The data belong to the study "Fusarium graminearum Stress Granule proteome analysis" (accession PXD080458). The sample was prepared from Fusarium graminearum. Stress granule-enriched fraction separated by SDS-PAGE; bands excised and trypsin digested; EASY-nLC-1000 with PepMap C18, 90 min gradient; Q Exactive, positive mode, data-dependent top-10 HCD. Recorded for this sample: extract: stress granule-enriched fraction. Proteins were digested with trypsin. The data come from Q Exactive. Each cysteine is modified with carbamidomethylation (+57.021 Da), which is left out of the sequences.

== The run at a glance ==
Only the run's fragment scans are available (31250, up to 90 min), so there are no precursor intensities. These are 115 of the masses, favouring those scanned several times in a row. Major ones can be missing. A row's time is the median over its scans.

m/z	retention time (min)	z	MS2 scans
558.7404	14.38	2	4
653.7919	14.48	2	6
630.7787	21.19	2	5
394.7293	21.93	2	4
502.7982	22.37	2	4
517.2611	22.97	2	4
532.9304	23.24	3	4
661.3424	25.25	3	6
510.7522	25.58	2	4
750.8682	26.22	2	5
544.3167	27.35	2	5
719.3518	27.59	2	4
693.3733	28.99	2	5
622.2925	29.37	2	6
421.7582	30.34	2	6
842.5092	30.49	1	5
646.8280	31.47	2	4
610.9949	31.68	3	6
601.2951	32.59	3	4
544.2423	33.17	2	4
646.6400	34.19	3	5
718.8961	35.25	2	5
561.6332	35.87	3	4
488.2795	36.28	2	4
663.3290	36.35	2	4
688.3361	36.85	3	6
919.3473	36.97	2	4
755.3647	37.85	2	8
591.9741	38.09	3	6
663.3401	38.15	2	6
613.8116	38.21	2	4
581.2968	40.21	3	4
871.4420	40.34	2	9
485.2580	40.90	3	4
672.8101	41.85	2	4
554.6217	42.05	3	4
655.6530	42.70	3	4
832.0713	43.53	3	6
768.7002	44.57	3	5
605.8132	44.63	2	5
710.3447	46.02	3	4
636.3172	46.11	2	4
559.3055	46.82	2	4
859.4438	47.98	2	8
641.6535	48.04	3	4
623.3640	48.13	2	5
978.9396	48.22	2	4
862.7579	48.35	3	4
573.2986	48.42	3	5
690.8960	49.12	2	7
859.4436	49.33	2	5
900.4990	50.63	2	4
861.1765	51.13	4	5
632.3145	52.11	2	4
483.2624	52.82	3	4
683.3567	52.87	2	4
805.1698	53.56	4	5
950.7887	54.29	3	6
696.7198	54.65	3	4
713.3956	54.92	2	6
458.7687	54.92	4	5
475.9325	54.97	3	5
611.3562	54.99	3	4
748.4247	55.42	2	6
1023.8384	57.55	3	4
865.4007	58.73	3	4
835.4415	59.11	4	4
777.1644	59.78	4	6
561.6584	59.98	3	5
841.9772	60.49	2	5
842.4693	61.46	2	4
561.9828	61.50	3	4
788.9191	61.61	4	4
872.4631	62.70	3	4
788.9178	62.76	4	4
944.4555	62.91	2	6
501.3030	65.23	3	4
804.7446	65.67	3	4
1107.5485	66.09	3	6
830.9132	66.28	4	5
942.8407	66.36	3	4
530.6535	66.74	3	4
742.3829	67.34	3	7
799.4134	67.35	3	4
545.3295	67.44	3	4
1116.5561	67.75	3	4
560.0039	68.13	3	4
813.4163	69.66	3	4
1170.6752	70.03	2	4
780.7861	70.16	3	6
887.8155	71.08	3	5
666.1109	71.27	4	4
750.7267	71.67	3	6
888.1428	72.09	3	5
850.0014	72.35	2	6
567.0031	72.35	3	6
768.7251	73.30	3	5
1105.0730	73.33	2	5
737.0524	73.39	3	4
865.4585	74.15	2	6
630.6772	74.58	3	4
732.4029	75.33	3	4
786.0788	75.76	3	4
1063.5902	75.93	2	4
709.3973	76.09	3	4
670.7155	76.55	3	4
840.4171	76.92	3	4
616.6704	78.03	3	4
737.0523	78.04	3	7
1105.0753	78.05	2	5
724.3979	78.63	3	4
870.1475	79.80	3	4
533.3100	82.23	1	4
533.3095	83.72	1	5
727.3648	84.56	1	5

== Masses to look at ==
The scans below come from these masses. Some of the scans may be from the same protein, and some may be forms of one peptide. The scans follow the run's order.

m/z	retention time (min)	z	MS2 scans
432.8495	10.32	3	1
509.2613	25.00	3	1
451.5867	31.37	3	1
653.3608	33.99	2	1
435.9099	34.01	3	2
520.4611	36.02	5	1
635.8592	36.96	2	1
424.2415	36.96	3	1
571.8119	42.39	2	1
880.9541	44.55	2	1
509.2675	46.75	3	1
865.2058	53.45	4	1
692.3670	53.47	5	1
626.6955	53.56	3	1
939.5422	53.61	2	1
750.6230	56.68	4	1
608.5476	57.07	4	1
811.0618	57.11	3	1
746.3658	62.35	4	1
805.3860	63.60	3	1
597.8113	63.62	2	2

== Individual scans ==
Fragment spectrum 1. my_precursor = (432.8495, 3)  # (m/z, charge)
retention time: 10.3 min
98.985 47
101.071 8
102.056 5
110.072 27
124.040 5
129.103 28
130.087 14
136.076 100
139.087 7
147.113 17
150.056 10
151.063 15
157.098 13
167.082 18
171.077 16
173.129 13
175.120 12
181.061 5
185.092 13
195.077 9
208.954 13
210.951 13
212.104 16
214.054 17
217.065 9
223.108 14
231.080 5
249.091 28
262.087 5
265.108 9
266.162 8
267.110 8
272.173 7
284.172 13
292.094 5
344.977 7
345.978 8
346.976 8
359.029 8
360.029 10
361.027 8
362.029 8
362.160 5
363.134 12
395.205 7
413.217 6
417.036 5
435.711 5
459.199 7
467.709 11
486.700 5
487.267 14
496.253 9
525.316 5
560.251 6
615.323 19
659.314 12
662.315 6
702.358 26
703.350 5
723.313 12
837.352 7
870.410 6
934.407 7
First choice: TM[Oxidation]NPNYM[Oxidation]EHK
Reliability: very strong
What each peak is: y1 (147.11), y2 (284.17), y3 (413.22), y4 (560.25), y5 (723.31), y5²⁺ (362.16), y6 (837.35), y7 (934.41), y7²⁺ (467.71), b2 (249.09), b3 (363.13), y1-H2O (129.10), y1-NH3 (130.09), y2-H2O (266.16), y3-H2O (395.21), y4-CH4SO (496.25), y5-CH4SO (659.31), y7-CH4SO (870.41), y7-CH4SO²⁺ (435.71), y7-NH3²⁺ (459.20), b2-CH4SO (185.09), b2-H2O (231.08), imm. E (102.06), imm. H (110.07), imm. Y (136.08)

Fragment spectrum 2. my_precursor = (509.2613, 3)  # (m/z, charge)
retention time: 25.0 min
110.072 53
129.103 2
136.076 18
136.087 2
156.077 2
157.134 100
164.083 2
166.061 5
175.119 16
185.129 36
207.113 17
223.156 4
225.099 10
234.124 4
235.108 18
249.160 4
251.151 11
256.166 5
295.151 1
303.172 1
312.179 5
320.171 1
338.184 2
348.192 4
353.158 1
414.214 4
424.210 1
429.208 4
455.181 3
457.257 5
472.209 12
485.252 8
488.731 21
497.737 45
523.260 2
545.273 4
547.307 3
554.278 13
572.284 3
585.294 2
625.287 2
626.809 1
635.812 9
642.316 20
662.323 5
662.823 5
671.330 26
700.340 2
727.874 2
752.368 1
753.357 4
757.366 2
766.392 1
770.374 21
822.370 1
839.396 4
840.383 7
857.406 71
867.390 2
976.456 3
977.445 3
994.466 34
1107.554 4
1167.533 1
First choice: ALAYIHSQGICHR
Reliability: very strong
What each peak is: y1 (175.12), y2 (312.18), y3 (472.21), y4 (585.29), y5 (642.32), y6 (770.37), y7 (857.41), y7²⁺ (429.21), y8 (994.47), y8²⁺ (497.74), y9 (1107.55), y9²⁺ (554.28), y10²⁺ (635.81), y10³⁺ (424.21), y11²⁺ (671.33), y12²⁺ (727.87), b2 (185.13), b3 (256.17), y2-NH3 (295.15), y3-NH3 (455.18), y5-NH3 (625.29), y7-H2O (839.40), y7-NH3 (840.38), y8-H2O (976.46), y8-NH3 (977.45), y8-H2O²⁺ (488.73), y9-H2O²⁺ (545.27), y10-H2O²⁺ (626.81), y11-H2O²⁺ (662.32), a2 (157.13), int(AY-CO) (207.11), int(IH-CO) (223.16), int(HS) (225.10), int(AY) (235.11), int(IH) (251.15), int(IHS-H2O) (320.17), int(IHS) (338.18), int(LAY) (348.19), int(HSQ) (353.16), int(YIH) (414.21), int(AYIH) (485.25), imm. H (110.07), imm. Y (136.08), y11-H2O²⁺ isotope (662.82)

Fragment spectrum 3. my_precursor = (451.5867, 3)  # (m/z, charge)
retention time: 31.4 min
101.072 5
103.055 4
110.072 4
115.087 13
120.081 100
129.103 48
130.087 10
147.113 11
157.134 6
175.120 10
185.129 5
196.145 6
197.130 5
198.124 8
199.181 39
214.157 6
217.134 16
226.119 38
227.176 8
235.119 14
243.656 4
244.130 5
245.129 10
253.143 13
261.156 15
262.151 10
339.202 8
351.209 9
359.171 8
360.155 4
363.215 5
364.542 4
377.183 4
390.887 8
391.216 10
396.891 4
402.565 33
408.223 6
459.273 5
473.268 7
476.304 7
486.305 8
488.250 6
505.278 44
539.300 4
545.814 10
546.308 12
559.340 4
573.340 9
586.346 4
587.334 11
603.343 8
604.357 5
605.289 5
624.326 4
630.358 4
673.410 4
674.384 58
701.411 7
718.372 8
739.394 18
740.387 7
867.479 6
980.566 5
First choice: FPQIKPHPFNK
Reliability: very strong
What each peak is: y1 (147.11), y2 (261.16), y3 (408.22), y4 (505.28), y4²⁺ (253.14), y6 (739.39), y7 (867.48), y8 (980.57), y10²⁺ (603.34), y10³⁺ (402.57), b2 (245.13), b8²⁺ (473.27), y1-H2O (129.10), y1-NH3 (130.09), y2-NH3 (244.13), y4-NH3 (488.25), y9-NH3²⁺ (546.31), a2 (217.13), int(PQI) (339.20), int(PFN) (359.17), int(KPH) (363.22), int(PQIKPH) (701.41), imm. Q (101.07), imm. H (110.07), imm. F (120.08)

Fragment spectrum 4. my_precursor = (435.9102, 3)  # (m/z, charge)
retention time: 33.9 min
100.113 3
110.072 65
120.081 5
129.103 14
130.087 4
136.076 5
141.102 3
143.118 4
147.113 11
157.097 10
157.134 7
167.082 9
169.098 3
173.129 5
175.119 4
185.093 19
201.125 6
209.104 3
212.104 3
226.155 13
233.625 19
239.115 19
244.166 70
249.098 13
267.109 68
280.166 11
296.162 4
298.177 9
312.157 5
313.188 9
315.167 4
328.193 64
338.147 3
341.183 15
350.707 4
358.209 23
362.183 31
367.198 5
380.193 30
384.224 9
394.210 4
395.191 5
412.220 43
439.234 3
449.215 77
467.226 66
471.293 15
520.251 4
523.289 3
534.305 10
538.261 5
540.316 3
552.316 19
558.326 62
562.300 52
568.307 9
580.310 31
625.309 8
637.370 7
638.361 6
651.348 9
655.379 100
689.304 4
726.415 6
First choice: HELSIAPSLNPK
Reliability: very strong
What each peak is: y1 (147.11), y2 (244.17), y3 (358.21), y4 (471.29), y5 (558.33), y6 (655.38), y6²⁺ (328.19), y7 (726.42), b2 (267.11), b3 (380.19), b4 (467.23), b5 (580.31), b6 (651.35), y1-H2O (129.10), y1-NH3 (130.09), y2-H2O (226.16), y3-NH3 (341.18), y5-H2O (540.32), y6-H2O (637.37), b2-H2O (249.10), b3-H2O (362.18), b4-H2O (449.22), b5-H2O (562.30), a2 (239.12), a4 (439.23), a5 (552.32), int(AP-CO) (141.10), int(PS-CO) (157.10), int(PS-H2O) (167.08), int(AP) (169.10), int(LS-CO) (173.13), int(PS) (185.09), int(LS) (201.13), int(NP) (212.10), int(PSL-H2O) (280.17), int(PSL) (298.18), int(SLN) (315.17), int(PSLN) (412.22), imm. H (110.07)

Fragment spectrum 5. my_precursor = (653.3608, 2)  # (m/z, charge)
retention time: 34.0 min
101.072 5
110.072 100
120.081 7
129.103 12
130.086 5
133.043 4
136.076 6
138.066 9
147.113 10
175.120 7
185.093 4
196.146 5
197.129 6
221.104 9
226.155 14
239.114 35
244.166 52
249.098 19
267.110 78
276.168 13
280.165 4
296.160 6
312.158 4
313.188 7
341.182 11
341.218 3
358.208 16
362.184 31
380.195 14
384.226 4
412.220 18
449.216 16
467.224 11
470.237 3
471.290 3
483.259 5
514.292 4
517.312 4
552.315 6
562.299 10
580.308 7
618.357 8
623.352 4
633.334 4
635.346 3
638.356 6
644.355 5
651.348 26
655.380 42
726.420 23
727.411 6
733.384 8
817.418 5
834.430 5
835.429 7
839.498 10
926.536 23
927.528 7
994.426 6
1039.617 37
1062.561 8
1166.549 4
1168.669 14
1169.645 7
The same neutral mass as scan 4, in a different charge state and at about the same time. The peaks in common include scan 4's b5, b6, y1, y2, y3, y4, y6 and y7.
First choice: HELSIAPSLNPK
Reliability: very strong
What each peak is: y1 (147.11), y2 (244.17), y3 (358.21), y4 (471.29), y6 (655.38), y7 (726.42), y8 (839.50), y9 (926.54), y10 (1039.62), y11 (1168.67), b2 (267.11), b3 (380.20), b4 (467.22), b5 (580.31), b6 (651.35), b8 (835.43), b10 (1062.56), y1-H2O (129.10), y1-NH3 (130.09), y2-H2O (226.16), y3-NH3 (341.18), y6-NH3 (638.36), b2-H2O (249.10), b3-H2O (362.18), b4-H2O (449.22), b5-H2O (562.30), b6-H2O (633.33), b8-H2O (817.42), a2 (239.11), a5 (552.32), a6 (623.35), precursor-H2O²⁺ (644.36), int(PS) (185.09), int(PSLN) (412.22), imm. H (110.07)
Probably mixed in: QIYTHFTCATDTTQIR [z=3] - y1 (175.12), y4 (517.31), y5 (618.36), y6 (733.38), y7 (834.43), y10 (1166.55)

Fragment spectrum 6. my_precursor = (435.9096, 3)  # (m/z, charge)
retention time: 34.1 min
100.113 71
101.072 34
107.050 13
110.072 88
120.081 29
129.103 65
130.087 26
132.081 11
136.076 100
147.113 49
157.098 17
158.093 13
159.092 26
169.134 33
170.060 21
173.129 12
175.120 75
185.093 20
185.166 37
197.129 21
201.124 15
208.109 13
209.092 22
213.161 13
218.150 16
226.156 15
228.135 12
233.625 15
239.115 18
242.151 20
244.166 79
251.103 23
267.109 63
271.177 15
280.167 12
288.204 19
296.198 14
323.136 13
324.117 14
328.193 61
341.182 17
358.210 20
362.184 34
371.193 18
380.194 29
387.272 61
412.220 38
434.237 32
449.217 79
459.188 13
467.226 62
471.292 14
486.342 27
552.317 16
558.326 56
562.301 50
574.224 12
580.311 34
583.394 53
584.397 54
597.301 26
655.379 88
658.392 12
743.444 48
Same neutral mass as scan 5, at another charge and at about the same time. The peaks in common include that scan's b3, b4, b5, y1, y2, y3, y4 and y6.
First choice: HELSIAPSLNPK
Reliability: very strong
What each peak is: y1 (147.11), y2 (244.17), y3 (358.21), y4 (471.29), y5 (558.33), y6 (655.38), y6²⁺ (328.19), b2 (267.11), b3 (380.19), b4 (467.23), b5 (580.31), y1-H2O (129.10), y1-NH3 (130.09), y2-H2O (226.16), y3-NH3 (341.18), b3-H2O (362.18), b4-H2O (449.22), b5-H2O (562.30), a2 (239.12), a5 (552.32), int(PS-CO) (157.10), int(LS-CO) (173.13), int(PS) (185.09), int(LS) (201.12), int(LN) (228.14), int(PSLN) (412.22), imm. H (110.07)

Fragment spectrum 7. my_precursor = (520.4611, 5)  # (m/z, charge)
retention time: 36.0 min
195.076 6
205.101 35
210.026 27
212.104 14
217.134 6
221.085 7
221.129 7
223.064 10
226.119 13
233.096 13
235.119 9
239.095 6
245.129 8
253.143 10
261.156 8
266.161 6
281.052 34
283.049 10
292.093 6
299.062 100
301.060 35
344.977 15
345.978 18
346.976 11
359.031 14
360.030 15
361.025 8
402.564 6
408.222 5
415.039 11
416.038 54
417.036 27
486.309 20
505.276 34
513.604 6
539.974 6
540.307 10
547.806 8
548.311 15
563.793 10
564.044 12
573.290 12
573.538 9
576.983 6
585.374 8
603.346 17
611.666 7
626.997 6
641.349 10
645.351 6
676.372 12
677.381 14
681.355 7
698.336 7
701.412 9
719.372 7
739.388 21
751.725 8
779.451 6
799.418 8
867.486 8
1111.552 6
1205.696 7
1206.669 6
Compared with scan 3, the neutral mass is about 1245.53 Da heavier. Recurring here: scan 3's y2, y3, y4, y4²⁺, y6, y7, y10²⁺ and y10³⁺.
First choice: TMNPNYMEHKFPQIKPHPFNK
Reliability: strong
What each peak is: y2 (261.16), y3 (408.22), y4 (505.28), y4²⁺ (253.14), y6 (739.39), y7 (867.49), y10 (1205.70), y10²⁺ (603.35), y10³⁺ (402.56), y13³⁺ (539.97), b2 (233.10), a2 (205.10), y13³⁺ isotope (540.31)

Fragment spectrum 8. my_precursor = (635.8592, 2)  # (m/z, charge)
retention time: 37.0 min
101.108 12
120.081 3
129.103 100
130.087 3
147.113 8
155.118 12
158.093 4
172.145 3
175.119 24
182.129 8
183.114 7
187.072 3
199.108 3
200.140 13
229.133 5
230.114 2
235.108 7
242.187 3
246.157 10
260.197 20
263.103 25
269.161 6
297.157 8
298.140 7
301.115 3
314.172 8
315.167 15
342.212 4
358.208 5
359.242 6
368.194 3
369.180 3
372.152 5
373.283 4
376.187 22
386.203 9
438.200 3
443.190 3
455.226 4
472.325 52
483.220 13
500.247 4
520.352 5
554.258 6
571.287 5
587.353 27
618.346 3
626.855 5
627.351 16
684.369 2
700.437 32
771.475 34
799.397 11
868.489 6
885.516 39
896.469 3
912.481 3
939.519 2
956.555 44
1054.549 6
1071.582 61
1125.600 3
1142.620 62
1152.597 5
First choice: KADANAIDLIAR
Reliability: very strong
What each peak is: y1 (175.12), y2 (246.16), y3 (359.24), y4 (472.33), y5 (587.35), y6 (700.44), y7 (771.48), y8 (885.52), y9 (956.56), y10 (1071.58), y11 (1142.62), b2 (200.14), b3 (315.17), b4 (386.20), b5 (500.25), b6 (571.29), b7 (684.37), b8 (799.40), b9 (912.48), y1-NH3 (158.09), y2-NH3 (229.13), y3-NH3 (342.21), y8-NH3 (868.49), y10-NH3 (1054.55), y11-NH3 (1125.60), b2-H2O (182.13), b2-NH3 (183.11), b3-H2O (297.16), b3-NH3 (298.14), b4-H2O (368.19), b4-NH3 (369.18), b5-NH3 (483.22), b6-NH3 (554.26), a1 (101.11), a2 (172.15), a4 (358.21), precursor-H2O²⁺ (626.86), precursor-NH3²⁺ (627.35), int(AD) (187.07), int(DAN) (301.12), int(ADAN) (372.15)

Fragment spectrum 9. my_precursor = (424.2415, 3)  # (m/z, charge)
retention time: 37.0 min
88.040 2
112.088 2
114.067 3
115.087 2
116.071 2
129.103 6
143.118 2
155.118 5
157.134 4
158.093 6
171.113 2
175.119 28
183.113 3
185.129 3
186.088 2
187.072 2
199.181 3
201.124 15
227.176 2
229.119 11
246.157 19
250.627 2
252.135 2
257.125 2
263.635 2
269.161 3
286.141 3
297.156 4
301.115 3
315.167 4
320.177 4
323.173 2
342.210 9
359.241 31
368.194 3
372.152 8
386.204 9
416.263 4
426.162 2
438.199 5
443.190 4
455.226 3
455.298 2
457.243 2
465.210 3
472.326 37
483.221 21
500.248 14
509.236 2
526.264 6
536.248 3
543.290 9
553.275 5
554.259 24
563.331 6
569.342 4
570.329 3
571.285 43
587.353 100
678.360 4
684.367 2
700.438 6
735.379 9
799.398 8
Same neutral mass as scan 8, in a different charge state and at about the same time. Recurring here: that scan's b7, b8, y1, y2, y3, y4, y5 and y6.
First choice: KADANAIDLIAR
Reliability: very strong
What each peak is: y1 (175.12), y2 (246.16), y3 (359.24), y4 (472.33), y5 (587.35), y6 (700.44), b3 (315.17), b4 (386.20), b5 (500.25), b5²⁺ (250.63), b6 (571.29), b7 (684.37), b8 (799.40), y1-NH3 (158.09), y4-NH3 (455.30), y5-H2O (569.34), y5-NH3 (570.33), b2-NH3 (183.11), b3-H2O (297.16), b4-H2O (368.19), b5-NH3 (483.22), b6-H2O (553.28), b6-NH3 (554.26), a6 (543.29), int(AI-CO) (157.13), int(AI) (185.13), int(AN) (186.09), int(AD) (187.07), int(LI-CO) (199.18), int(ID-CO) (201.12), int(LI) (227.18), int(ID) (229.12), int(ANA) (257.13), int(DAN) (301.12), int(ADAN) (372.15), imm. D (88.04), imm. R-NH3 (112.09)

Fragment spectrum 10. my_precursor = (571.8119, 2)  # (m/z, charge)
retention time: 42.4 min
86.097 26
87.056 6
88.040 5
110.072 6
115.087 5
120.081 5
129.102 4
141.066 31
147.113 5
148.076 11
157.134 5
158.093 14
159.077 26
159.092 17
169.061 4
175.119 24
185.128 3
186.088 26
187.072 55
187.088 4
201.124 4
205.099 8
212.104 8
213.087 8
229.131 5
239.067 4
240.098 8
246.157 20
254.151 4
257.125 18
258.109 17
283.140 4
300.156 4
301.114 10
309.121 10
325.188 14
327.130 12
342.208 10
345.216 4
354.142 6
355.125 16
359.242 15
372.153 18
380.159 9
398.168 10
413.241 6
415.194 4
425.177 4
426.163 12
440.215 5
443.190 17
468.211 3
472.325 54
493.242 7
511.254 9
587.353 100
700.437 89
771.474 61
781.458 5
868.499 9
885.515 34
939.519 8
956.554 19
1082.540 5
Relative to scan 9, this peptide measures about 128.09 Da lighter. Shared peaks include that scan's y1, y2, y3, y4, y5 and y6. Shifted by that mass: scan 9's b3 to 187.07 (b2 here), b4 to 258.11 (b3 here), b5 to 372.15 (b4 here), b6 to 443.19 (b5 here).
First choice: ADANAIDLIAR
Reliability: very strong
What each peak is: y1 (175.12), y2 (246.16), y3 (359.24), y4 (472.33), y5 (587.35), y6 (700.44), y7 (771.47), y8 (885.52), y9 (956.55), b2 (187.07), b3 (258.11), b4 (372.15), b5 (443.19), y1-NH3 (158.09), y2-NH3 (229.13), y8-NH3 (868.50), b2-H2O (169.06), b3-H2O (240.10), b4-H2O (354.14), b4-NH3 (355.13), b5-H2O (425.18), b5-NH3 (426.16), a2 (159.08), a5 (415.19), int(AI-CO) (157.13), int(AI) (185.13), int(AN) (186.09), int(ANA) (257.13), int(AID) (300.16), int(DAN) (301.11), int(AIDL) (413.24), imm. L/I (86.10), imm. N (87.06), imm. D (88.04)

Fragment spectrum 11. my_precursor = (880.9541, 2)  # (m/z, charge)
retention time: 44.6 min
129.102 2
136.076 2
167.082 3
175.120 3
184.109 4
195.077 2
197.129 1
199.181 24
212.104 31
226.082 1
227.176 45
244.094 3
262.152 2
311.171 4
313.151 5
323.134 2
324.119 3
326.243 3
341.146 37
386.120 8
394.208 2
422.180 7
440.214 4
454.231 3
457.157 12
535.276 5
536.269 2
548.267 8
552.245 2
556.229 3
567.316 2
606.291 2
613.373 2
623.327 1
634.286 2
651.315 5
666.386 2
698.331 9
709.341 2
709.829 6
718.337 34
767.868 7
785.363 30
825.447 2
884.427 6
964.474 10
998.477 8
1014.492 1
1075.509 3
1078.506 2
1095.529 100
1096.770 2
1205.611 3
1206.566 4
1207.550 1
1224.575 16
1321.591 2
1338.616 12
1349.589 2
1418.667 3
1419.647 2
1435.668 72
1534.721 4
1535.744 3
First choice: ILVPNEPNVSYICSR
Reliability: very strong
What each peak is: y1 (175.12), y2 (262.15), y3 (422.18), y5 (698.33), y6 (785.36), y7 (884.43), y8 (998.48), y9 (1095.53), y9²⁺ (548.27), y10 (1224.58), y11 (1338.62), y12 (1435.67), y12²⁺ (718.34), y13²⁺ (767.87), b2 (227.18), b3 (326.24), b6 (666.39), y9-NH3 (1078.51), y10-H2O (1206.57), y10-NH3 (1207.55), y11-NH3 (1321.59), y12-NH3²⁺ (709.83), a2 (199.18), int(PN-CO) (184.11), int(VP) (197.13), int(PN) (212.10), int(NE-H2O) (226.08), int(NE) (244.09), int(VPN) (311.17), int(PNE-H2O) (323.13), int(PNE) (341.15), int(VPNE) (440.21), int(PNEPN) (552.25), int(PNEPNV) (651.32), imm. Y (136.08)

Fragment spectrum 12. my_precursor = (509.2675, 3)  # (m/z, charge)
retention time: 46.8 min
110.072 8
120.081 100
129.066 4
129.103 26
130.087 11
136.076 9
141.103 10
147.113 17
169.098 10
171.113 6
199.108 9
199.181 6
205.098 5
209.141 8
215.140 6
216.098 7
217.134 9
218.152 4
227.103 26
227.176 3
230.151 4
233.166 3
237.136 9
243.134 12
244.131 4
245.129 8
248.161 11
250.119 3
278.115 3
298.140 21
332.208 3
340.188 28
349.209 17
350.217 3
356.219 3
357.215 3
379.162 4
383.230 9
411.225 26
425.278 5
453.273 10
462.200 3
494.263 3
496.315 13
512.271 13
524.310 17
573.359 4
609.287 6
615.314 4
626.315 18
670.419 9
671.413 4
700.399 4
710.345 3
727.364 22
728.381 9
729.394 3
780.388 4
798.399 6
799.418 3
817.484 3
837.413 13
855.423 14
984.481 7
First choice: APELIFGATNYTTK
Reliability: very strong
What each peak is: y1 (147.11), y2 (248.16), y3 (349.21), y4 (512.27), y5 (626.32), y6 (727.36), y7 (798.40), y8 (855.42), b2 (169.10), b3 (298.14), b4 (411.23), b5 (524.31), y1-H2O (129.10), y1-NH3 (130.09), y2-H2O (230.15), y4-H2O (494.26), y5-NH3 (609.29), y7-H2O (780.39), y8-H2O (837.41), y9-H2O (984.48), a2 (141.10), a4 (383.23), a5 (496.32), int(GA) (129.07), int(PE-CO) (199.11), int(LI-CO) (199.18), int(FG) (205.10), int(EL-CO) (215.14), int(TN) (216.10), int(PE) (227.10), int(LI) (227.18), int(EL) (243.13), int(NY-CO) (250.12), int(NY) (278.12), int(PEL) (340.19), int(ELI) (356.22), int(TNY) (379.16), int(PELI) (453.27), imm. F (120.08), imm. Y (136.08)

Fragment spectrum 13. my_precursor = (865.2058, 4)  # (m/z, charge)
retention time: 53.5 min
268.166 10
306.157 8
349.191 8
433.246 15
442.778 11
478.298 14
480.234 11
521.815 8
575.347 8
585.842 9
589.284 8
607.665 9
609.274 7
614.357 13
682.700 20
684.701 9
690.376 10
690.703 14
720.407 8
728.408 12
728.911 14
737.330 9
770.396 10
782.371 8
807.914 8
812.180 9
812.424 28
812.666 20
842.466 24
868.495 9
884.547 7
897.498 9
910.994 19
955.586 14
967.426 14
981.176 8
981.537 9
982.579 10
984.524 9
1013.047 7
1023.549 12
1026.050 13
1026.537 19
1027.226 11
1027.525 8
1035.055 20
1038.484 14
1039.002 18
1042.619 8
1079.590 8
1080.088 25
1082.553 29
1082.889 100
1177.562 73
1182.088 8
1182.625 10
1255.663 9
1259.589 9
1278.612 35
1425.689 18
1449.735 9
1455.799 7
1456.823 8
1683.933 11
First choice: LVPAHIRPVLASQGLDIDHFTPLTEQEMMAK
Reliability: strong
What each peak is: y3 (349.19), y4 (480.23), y5 (609.27), y6 (737.33), y8 (967.43), y10 (1177.56), y10²⁺ (589.28), y11 (1278.61), y12 (1425.69), y18²⁺ (1038.48), y27³⁺ (1026.54), y29³⁺ (1082.55), b8 (884.55), b8²⁺ (442.78), int(VPA) (268.17), int(PAH) (306.16), int(PAHIR) (575.35), y29³⁺ isotope (1082.89)

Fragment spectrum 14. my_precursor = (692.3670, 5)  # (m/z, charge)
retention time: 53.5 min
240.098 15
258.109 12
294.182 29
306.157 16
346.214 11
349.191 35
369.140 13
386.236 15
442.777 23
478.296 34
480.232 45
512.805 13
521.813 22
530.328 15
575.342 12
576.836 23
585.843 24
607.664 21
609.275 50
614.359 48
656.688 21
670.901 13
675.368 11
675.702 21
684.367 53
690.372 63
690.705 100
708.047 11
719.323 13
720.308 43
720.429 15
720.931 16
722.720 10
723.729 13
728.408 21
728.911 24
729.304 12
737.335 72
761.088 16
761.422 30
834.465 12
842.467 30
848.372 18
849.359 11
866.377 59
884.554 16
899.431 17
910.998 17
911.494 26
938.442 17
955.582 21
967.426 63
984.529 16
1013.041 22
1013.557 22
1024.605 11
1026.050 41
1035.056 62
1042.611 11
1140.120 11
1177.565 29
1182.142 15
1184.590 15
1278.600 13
The same neutral mass as scan 13, at another charge and at about the same time. Shared peaks include scan 13's b8²⁺, y3, y4, y5, y6, y8, y10 and y11.
First choice: LVPAHIRPVLASQGLDIDHFTPLTEQEMMAK
Reliability: strong
What each peak is: y3 (349.19), y4 (480.23), y5 (609.28), y6 (737.34), y7 (866.38), y8 (967.43), y10 (1177.57), y11 (1278.60), b8 (884.55), b8²⁺ (442.78), b14²⁺ (720.43), b21³⁺ (761.09), y6-H2O (719.32), y6-NH3 (720.31), y7-H2O (848.37), int(PAH) (306.16), int(PAHIR) (575.34), b14²⁺ isotope (720.93), b21³⁺ isotope (761.42)

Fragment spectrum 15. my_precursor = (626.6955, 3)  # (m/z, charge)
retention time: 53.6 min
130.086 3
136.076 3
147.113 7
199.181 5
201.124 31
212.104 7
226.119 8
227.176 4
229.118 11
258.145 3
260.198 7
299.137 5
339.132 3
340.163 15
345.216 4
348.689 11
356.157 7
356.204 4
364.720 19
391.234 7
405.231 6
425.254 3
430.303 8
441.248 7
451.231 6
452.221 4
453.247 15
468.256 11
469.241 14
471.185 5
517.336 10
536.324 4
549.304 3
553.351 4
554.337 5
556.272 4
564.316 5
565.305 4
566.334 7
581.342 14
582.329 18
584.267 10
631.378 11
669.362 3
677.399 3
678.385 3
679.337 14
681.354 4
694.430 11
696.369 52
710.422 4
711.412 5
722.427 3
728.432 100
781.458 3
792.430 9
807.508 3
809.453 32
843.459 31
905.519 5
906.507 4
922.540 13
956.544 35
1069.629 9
First choice: DIKPQNLLLDPNSGILK
Reliability: very strong
What each peak is: y1 (147.11), y2 (260.20), y4 (430.30), y5 (517.34), y6 (631.38), y7 (728.43), y7²⁺ (364.72), y8 (843.46), y9 (956.54), y10 (1069.63), b2 (229.12), b5 (582.33), b6 (696.37), b6²⁺ (348.69), b7 (809.45), b7²⁺ (405.23), b8 (922.54), y1-NH3 (130.09), y7-H2O (710.42), y7-NH3 (711.41), y7-NH3²⁺ (356.20), b5-H2O (564.32), b5-NH3 (565.31), b6-NH3 (679.34), b7-NH3 (792.43), b8-NH3 (905.52), a2 (201.12), a7 (781.46), int(LL-CO) (199.18), int(PN) (212.10), int(PQ) (226.12), int(LL) (227.18), int(SGI) (258.15), int(PNS) (299.14), int(PQN) (340.16), int(PNSG) (356.16), int(PQNL) (453.25), int(KPQN) (468.26), int(PNSGI) (469.24), int(PQNLL) (566.33)

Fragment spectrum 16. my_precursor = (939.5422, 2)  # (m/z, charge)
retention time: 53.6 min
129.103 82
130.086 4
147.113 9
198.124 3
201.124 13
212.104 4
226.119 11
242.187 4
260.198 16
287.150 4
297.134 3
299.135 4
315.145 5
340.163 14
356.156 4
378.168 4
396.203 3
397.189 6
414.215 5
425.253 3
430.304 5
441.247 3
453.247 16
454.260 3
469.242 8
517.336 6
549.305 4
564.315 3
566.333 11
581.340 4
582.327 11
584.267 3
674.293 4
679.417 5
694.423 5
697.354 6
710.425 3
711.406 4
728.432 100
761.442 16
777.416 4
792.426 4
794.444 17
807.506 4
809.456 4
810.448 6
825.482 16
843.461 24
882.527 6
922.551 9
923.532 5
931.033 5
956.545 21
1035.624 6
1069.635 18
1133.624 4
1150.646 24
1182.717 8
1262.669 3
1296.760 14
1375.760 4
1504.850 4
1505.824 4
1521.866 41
The same neutral mass as scan 15, in a different charge state and at about the same time. Recurring here: that scan's y1, y2, y4, y5, y7, y8, y9 and y10.
First choice: DIKPQNLLLDPNSGILK
Reliability: very strong
What each peak is: y1 (147.11), y2 (260.20), y4 (430.30), y5 (517.34), y7 (728.43), y8 (843.46), y9 (956.55), y10 (1069.64), y11 (1182.72), y12 (1296.76), y14 (1521.87), y14²⁺ (761.44), y15²⁺ (825.48), b5 (582.33), b7 (809.46), b9 (1035.62), b10 (1150.65), y1-H2O (129.10), y1-NH3 (130.09), y2-H2O (242.19), y7-H2O (710.43), y7-NH3 (711.41), y14-NH3 (1504.85), b5-H2O (564.32), b7-NH3 (792.43), b10-NH3 (1133.62), a2 (201.12), precursor-NH3²⁺ (931.03), int(PQ-CO) (198.12), int(PN) (212.10), int(PQ) (226.12), int(PNS) (299.14), int(PQN) (340.16), int(PNSG) (356.16), int(PQNL) (453.25), int(PNSGI) (469.24), int(PQNLL) (566.33), int(PQNLLL) (679.42)

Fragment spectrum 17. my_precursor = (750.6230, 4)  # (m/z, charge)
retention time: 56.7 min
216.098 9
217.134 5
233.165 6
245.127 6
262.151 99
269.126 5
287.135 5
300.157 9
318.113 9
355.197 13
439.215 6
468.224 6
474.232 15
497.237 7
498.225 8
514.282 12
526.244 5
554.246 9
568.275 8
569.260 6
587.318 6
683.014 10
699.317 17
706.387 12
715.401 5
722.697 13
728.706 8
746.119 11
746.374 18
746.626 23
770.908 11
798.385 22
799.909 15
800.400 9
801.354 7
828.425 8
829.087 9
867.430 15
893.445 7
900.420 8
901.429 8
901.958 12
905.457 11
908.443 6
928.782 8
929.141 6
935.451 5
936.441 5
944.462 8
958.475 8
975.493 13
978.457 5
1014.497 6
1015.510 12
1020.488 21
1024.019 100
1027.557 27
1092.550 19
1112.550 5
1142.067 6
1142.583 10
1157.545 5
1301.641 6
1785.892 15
First choice: QSAIDAMVHPFFDELRDPNTKLPDSR
Reliability: very strong
What each peak is: y2 (262.15), y4 (474.23), y5 (587.32), y9 (1027.56), y9²⁺ (514.28), y10 (1142.58), y12²⁺ (706.39), y13²⁺ (770.91), y14²⁺ (828.43), y15²⁺ (901.96), y16²⁺ (975.49), y17²⁺ (1024.02), y17³⁺ (683.01), y18²⁺ (1092.55), y18³⁺ (728.71), y21³⁺ (829.09), y22³⁺ (867.43), b2 (216.10), b3 (287.14), y2-NH3 (245.13), y15-NH3 (1785.89), y15-NH3²⁺ (893.45), y17-NH3²⁺ (1015.51), b3-H2O (269.13), b5-H2O (497.24), b5-NH3 (498.23), b6-H2O (568.28), b6-NH3 (569.26), b7-H2O (699.32), b8-H2O (798.39), b9-H2O (935.45), b9-H2O²⁺ (468.22), b17-NH3²⁺ (978.46), precursor-H2O⁴⁺ (746.12), precursor-NH3⁴⁺ (746.37), int(AID) (300.16), int(DAM) (318.11), int(AMVH) (439.22), precursor-NH3⁴⁺ isotope (746.63)

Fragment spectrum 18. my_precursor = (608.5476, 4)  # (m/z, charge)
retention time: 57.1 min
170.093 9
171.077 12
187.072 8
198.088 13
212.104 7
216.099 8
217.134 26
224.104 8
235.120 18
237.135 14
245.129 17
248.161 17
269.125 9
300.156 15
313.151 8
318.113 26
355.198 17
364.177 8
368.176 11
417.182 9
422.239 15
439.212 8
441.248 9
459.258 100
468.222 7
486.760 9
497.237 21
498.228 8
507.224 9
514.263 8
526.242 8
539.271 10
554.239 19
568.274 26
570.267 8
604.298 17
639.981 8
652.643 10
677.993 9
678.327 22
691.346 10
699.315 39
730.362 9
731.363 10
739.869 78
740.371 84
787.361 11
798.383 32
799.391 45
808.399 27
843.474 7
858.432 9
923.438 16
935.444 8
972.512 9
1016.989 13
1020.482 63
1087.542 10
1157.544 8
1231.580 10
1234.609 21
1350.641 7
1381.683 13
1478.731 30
Relative to scan 17, this peptide measures about 568.30 Da lighter. Recurring here: scan 17's b2. Shifted by that mass, divided by the ion's charge: scan 17's y9 to 459.26 (y4 here), y12²⁺ to 422.24 (y7²⁺ here), y13²⁺ to 486.76 (y8²⁺ here), y16²⁺ to 691.35 (y11²⁺ here), y17²⁺ to 739.87 (y12²⁺ here).
First choice: QSAIDAMVHPFFDELRDPNTK
Reliability: very strong
What each peak is: y2 (248.16), y4 (459.26), y7 (843.47), y7²⁺ (422.24), y8 (972.51), y8²⁺ (486.76), y9 (1087.54), y10 (1234.61), y11 (1381.68), y11²⁺ (691.35), y12 (1478.73), y12²⁺ (739.87), y13²⁺ (808.40), y13³⁺ (539.27), y17³⁺ (677.99), b2 (216.10), y4-H2O (441.25), y12-NH3²⁺ (731.36), y13-H2O²⁺ (799.39), b2-H2O (198.09), b3-H2O (269.13), b5-H2O (497.24), b6-H2O (568.27), b7-H2O (699.32), b8-H2O (798.38), b9-H2O (935.44), b9-H2O²⁺ (468.22), precursor-NH3⁴⁺ (604.30), int(DA) (187.07), int(PN) (212.10), int(PF-CO) (217.13), int(HP) (235.12), int(VH) (237.14), int(PF) (245.13), int(AID) (300.16), int(PNT) (313.15), int(DAM) (318.11), int(MVH) (368.18), int(DAMV) (417.18), int(AMVH) (439.21), int(PFFD) (507.22), int(DELR) (514.26), y12²⁺ isotope (740.37)

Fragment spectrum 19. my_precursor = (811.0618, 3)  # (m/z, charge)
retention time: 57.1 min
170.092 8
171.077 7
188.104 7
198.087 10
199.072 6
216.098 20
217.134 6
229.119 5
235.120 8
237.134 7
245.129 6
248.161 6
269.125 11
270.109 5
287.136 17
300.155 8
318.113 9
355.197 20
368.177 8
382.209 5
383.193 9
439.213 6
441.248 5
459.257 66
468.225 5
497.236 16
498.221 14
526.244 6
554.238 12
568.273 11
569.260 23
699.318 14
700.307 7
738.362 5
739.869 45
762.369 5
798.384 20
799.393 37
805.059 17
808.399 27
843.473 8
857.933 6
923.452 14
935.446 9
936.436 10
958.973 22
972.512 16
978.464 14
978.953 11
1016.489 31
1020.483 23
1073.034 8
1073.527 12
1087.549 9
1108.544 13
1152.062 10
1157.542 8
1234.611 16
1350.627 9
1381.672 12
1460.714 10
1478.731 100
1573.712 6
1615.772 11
Same neutral mass as scan 18, in a different charge state and at about the same time. Shared peaks include scan 18's y7, y8, y9, y10, y11, y12, y12²⁺ and y13²⁺.
First choice: QSAIDAMVHPFFDELRDPNTK
Reliability: very strong
What each peak is: y2 (248.16), y4 (459.26), y7 (843.47), y8 (972.51), y9 (1087.55), y10 (1234.61), y11 (1381.67), y12 (1478.73), y12²⁺ (739.87), y13²⁺ (808.40), y14²⁺ (857.93), y15²⁺ (923.45), y16²⁺ (958.97), y17²⁺ (1016.49), y18²⁺ (1073.03), y19²⁺ (1108.54), y20²⁺ (1152.06), b2 (216.10), b3 (287.14), y4-H2O (441.25), y12-H2O (1460.71), y13-H2O²⁺ (799.39), b2-H2O (198.09), b2-NH3 (199.07), b3-H2O (269.13), b3-NH3 (270.11), b4-H2O (382.21), b4-NH3 (383.19), b5-H2O (497.24), b5-NH3 (498.22), b6-H2O (568.27), b6-NH3 (569.26), b7-H2O (699.32), b8-H2O (798.38), b9-H2O (935.45), b9-H2O²⁺ (468.23), a2 (188.10), precursor-H2O³⁺ (805.06), int(PF-CO) (217.13), int(ID) (229.12), int(HP) (235.12), int(VH) (237.13), int(PF) (245.13), int(AID) (300.16), int(DAM) (318.11), int(MVH) (368.18), int(AMVH) (439.21), y18²⁺ isotope (1073.53)

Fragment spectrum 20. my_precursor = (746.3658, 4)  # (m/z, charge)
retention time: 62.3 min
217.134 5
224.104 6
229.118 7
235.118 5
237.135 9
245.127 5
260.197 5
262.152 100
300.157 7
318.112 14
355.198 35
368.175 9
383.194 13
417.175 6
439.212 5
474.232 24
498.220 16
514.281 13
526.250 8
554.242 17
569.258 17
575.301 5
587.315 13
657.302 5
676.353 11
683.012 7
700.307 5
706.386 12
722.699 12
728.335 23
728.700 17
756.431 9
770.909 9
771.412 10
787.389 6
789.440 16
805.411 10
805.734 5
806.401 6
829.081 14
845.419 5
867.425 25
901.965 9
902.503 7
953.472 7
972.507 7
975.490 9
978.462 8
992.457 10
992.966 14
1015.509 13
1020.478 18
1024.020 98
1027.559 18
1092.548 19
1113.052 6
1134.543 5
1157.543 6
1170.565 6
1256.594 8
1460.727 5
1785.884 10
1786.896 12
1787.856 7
Against scan 17, the neutral mass is about 17.03 Da lighter. Shared peaks include scan 17's y15²⁺, y16²⁺, y17²⁺, y17³⁺, y18²⁺, y18³⁺, y21³⁺ and y22³⁺.
First choice: [Gln->pyro-Glu]-QSAIDAMVHPFFDELRDPNTKLPDSR
Reliability: very strong
What each peak is: y2 (262.15), y4 (474.23), y5 (587.32), y9 (1027.56), y9²⁺ (514.28), y12²⁺ (706.39), y13²⁺ (770.91), y15²⁺ (901.97), y16²⁺ (975.49), y17²⁺ (1024.02), y17³⁺ (683.01), y18²⁺ (1092.55), y18³⁺ (728.70), y20³⁺ (805.41), y21³⁺ (829.08), y22³⁺ (867.43), b4 (383.19), b5 (498.22), b6 (569.26), b7 (700.31), b17²⁺ (978.46), y2-NH3 (245.13), y15-NH3 (1785.88), y17-NH3²⁺ (1015.51), a4 (355.20), int(ID) (229.12), int(HP) (235.12), int(VH) (237.14), int(AID) (300.16), int(DAM) (318.11), int(MVH) (368.18), int(AMVH) (439.21), y13²⁺ isotope (771.41), y15-NH3 isotope (1786.90)

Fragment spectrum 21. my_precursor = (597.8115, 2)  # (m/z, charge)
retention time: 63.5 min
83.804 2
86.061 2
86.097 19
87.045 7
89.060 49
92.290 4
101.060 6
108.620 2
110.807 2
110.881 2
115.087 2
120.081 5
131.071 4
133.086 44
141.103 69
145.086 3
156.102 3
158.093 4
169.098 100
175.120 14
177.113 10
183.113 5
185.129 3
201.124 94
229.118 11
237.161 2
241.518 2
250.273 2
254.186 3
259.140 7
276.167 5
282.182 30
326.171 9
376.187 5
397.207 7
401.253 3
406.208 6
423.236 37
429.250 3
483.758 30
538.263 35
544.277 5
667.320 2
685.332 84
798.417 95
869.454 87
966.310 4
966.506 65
First choice: DLPALFDFTR
Reliability: very strong
What each peak is: y1 (175.12), y2 (276.17), y3 (423.24), y4 (538.26), y5 (685.33), y6 (798.42), y7 (869.45), y8 (966.51), y8²⁺ (483.76), b2 (229.12), b3 (326.17), b4 (397.21), y1-NH3 (158.09), y2-NH3 (259.14), y3-NH3 (406.21), y5-H2O (667.32), a2 (201.12), int(PA-CO) (141.10), int(PA) (169.10), int(AL) (185.13), int(LPA) (282.18), int(LFD) (376.19), int(PALF) (429.25), int(PALFD) (544.28), imm. L/I (86.10), imm. F (120.08)

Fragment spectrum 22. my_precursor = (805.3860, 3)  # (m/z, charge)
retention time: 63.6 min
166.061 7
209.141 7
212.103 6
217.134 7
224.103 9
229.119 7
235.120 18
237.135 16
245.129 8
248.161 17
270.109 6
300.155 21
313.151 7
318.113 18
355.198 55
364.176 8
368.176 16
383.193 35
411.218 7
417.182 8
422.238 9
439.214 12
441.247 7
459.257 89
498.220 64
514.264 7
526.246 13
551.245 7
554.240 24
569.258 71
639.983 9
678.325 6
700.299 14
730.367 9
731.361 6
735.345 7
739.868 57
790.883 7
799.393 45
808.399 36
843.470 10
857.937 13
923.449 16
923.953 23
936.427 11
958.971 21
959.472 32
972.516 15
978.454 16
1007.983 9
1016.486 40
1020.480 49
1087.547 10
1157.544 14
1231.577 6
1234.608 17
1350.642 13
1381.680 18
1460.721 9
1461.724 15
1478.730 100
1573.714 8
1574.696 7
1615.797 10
Compared with scan 18, this peptide measures about 17.03 Da lighter. The peaks in common include scan 18's y7²⁺, y8, y9, y10, y11, y12, y12²⁺ and y13²⁺.
First choice: [Gln->pyro-Glu]-QSAIDAMVHPFFDELRDPNTK
Reliability: very strong
What each peak is: y2 (248.16), y4 (459.26), y7 (843.47), y7²⁺ (422.24), y8 (972.52), y9 (1087.55), y10 (1234.61), y11 (1381.68), y12 (1478.73), y12²⁺ (739.87), y13 (1615.80), y13²⁺ (808.40), y14²⁺ (857.94), y15²⁺ (923.45), y16²⁺ (958.97), y17²⁺ (1016.49), b3 (270.11), b4 (383.19), b5 (498.22), b6 (569.26), b7 (700.30), b9 (936.43), b17²⁺ (978.45), y4-H2O (441.25), y12-H2O (1460.72), y12-NH3²⁺ (731.36), b6-H2O (551.25), a4 (355.20), int(VH-CO) (209.14), int(PN) (212.10), int(PF-CO) (217.13), int(ID) (229.12), int(HP) (235.12), int(VH) (237.14), int(PF) (245.13), int(AID) (300.16), int(PNT) (313.15), int(DAM) (318.11), int(MVH) (368.18), int(DAMV) (417.18), int(AMVH) (439.21), int(DELR) (514.26), y15²⁺ isotope (923.95), y16²⁺ isotope (959.47), y12-H2O isotope (1461.72)

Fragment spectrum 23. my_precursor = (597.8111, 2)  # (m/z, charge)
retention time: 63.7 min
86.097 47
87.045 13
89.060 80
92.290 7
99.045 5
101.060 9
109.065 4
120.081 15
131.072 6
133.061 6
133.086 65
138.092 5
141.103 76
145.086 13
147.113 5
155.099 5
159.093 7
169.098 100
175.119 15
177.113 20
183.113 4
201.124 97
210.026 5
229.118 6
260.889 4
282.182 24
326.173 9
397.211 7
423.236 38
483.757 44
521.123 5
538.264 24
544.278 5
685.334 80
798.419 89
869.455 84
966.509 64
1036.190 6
Same precursor as scan 21 and at about the same time. Recurring here: that scan's y1, y3, y4, y5, y6, y7, y8 and y8²⁺.
First choice: DLPALFDFTR
Reliability: very strong
What each peak is: y1 (175.12), y3 (423.24), y4 (538.26), y5 (685.33), y6 (798.42), y7 (869.46), y8 (966.51), y8²⁺ (483.76), b2 (229.12), b3 (326.17), b4 (397.21), a2 (201.12), int(PA-CO) (141.10), int(PA) (169.10), int(LPA) (282.18), int(PALFD) (544.28), imm. L/I (86.10), imm. F (120.08)

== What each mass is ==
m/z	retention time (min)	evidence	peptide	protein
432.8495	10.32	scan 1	TM[Oxidation]NPNYM[Oxidation]EHK	Protein kinase domain-containing protein (A0A2H3HJG0)
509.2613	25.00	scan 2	ALAYIHSQGICHR	Protein kinase domain-containing protein (A0A2H3HJG0)
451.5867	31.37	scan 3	FPQIKPHPFNK	Protein kinase domain-containing protein (A0A2H3HJG0)
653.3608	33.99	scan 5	HELSIAPSLNPK	Protein kinase domain-containing protein (A0A2H3HJG0)
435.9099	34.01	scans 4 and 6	HELSIAPSLNPK	Protein kinase domain-containing protein (A0A2H3HJG0)
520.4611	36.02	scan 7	TMNPNYMEHKFPQIKPHPFNK	Protein kinase domain-containing protein (A0A2H3HJG0)
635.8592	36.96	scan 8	KADANAIDLIAR	Protein kinase domain-containing protein (A0A2H3HJG0)
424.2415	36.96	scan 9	KADANAIDLIAR	Protein kinase domain-containing protein (A0A2H3HJG0)
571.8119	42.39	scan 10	ADANAIDLIAR	Protein kinase domain-containing protein (A0A2H3HJG0)
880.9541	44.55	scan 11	ILVPNEPNVSYICSR	Protein kinase domain-containing protein (A0A2H3HJG0)
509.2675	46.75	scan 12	APELIFGATNYTTK	Protein kinase domain-containing protein (A0A2H3HJG0)
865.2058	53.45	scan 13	LVPAHIRPVLASQGLDIDHFTPLTEQEMMAK	Protein kinase domain-containing protein (A0A2H3HJG0)
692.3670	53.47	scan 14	LVPAHIRPVLASQGLDIDHFTPLTEQEMMAK	Protein kinase domain-containing protein (A0A2H3HJG0)
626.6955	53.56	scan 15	DIKPQNLLLDPNSGILK	Protein kinase domain-containing protein (A0A2H3HJG0)
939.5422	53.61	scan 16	DIKPQNLLLDPNSGILK	Protein kinase domain-containing protein (A0A2H3HJG0)
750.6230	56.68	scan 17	QSAIDAMVHPFFDELRDPNTKLPDSR	Protein kinase domain-containing protein (A0A2H3HJG0)
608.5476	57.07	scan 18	QSAIDAMVHPFFDELRDPNTK	Protein kinase domain-containing protein (A0A2H3HJG0)
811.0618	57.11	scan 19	QSAIDAMVHPFFDELRDPNTK	Protein kinase domain-containing protein (A0A2H3HJG0)
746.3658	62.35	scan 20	[Gln->pyro-Glu]-QSAIDAMVHPFFDELRDPNTKLPDSR	Protein kinase domain-containing protein (A0A2H3HJG0)
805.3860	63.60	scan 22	[Gln->pyro-Glu]-QSAIDAMVHPFFDELRDPNTK	Protein kinase domain-containing protein (A0A2H3HJG0)
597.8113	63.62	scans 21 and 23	DLPALFDFTR	Protein kinase domain-containing protein (A0A2H3HJG0)

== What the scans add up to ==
- Scans 1, 2, 3, 4, 5, 6, 7, 8, 9, 10, 11, 12, 13, 14, 15, 16, 17, 18, 19, 20, 21, 22 and 23: 14 peptides of Protein kinase domain-containing protein (FUG_LOCUS122030, A0A2H3HJG0, Gibberella zeae). These scans cover residues 147-176, 185-199, 203-216, 262-282, 286-297, 307-332 and 340-392 of its 394 residues.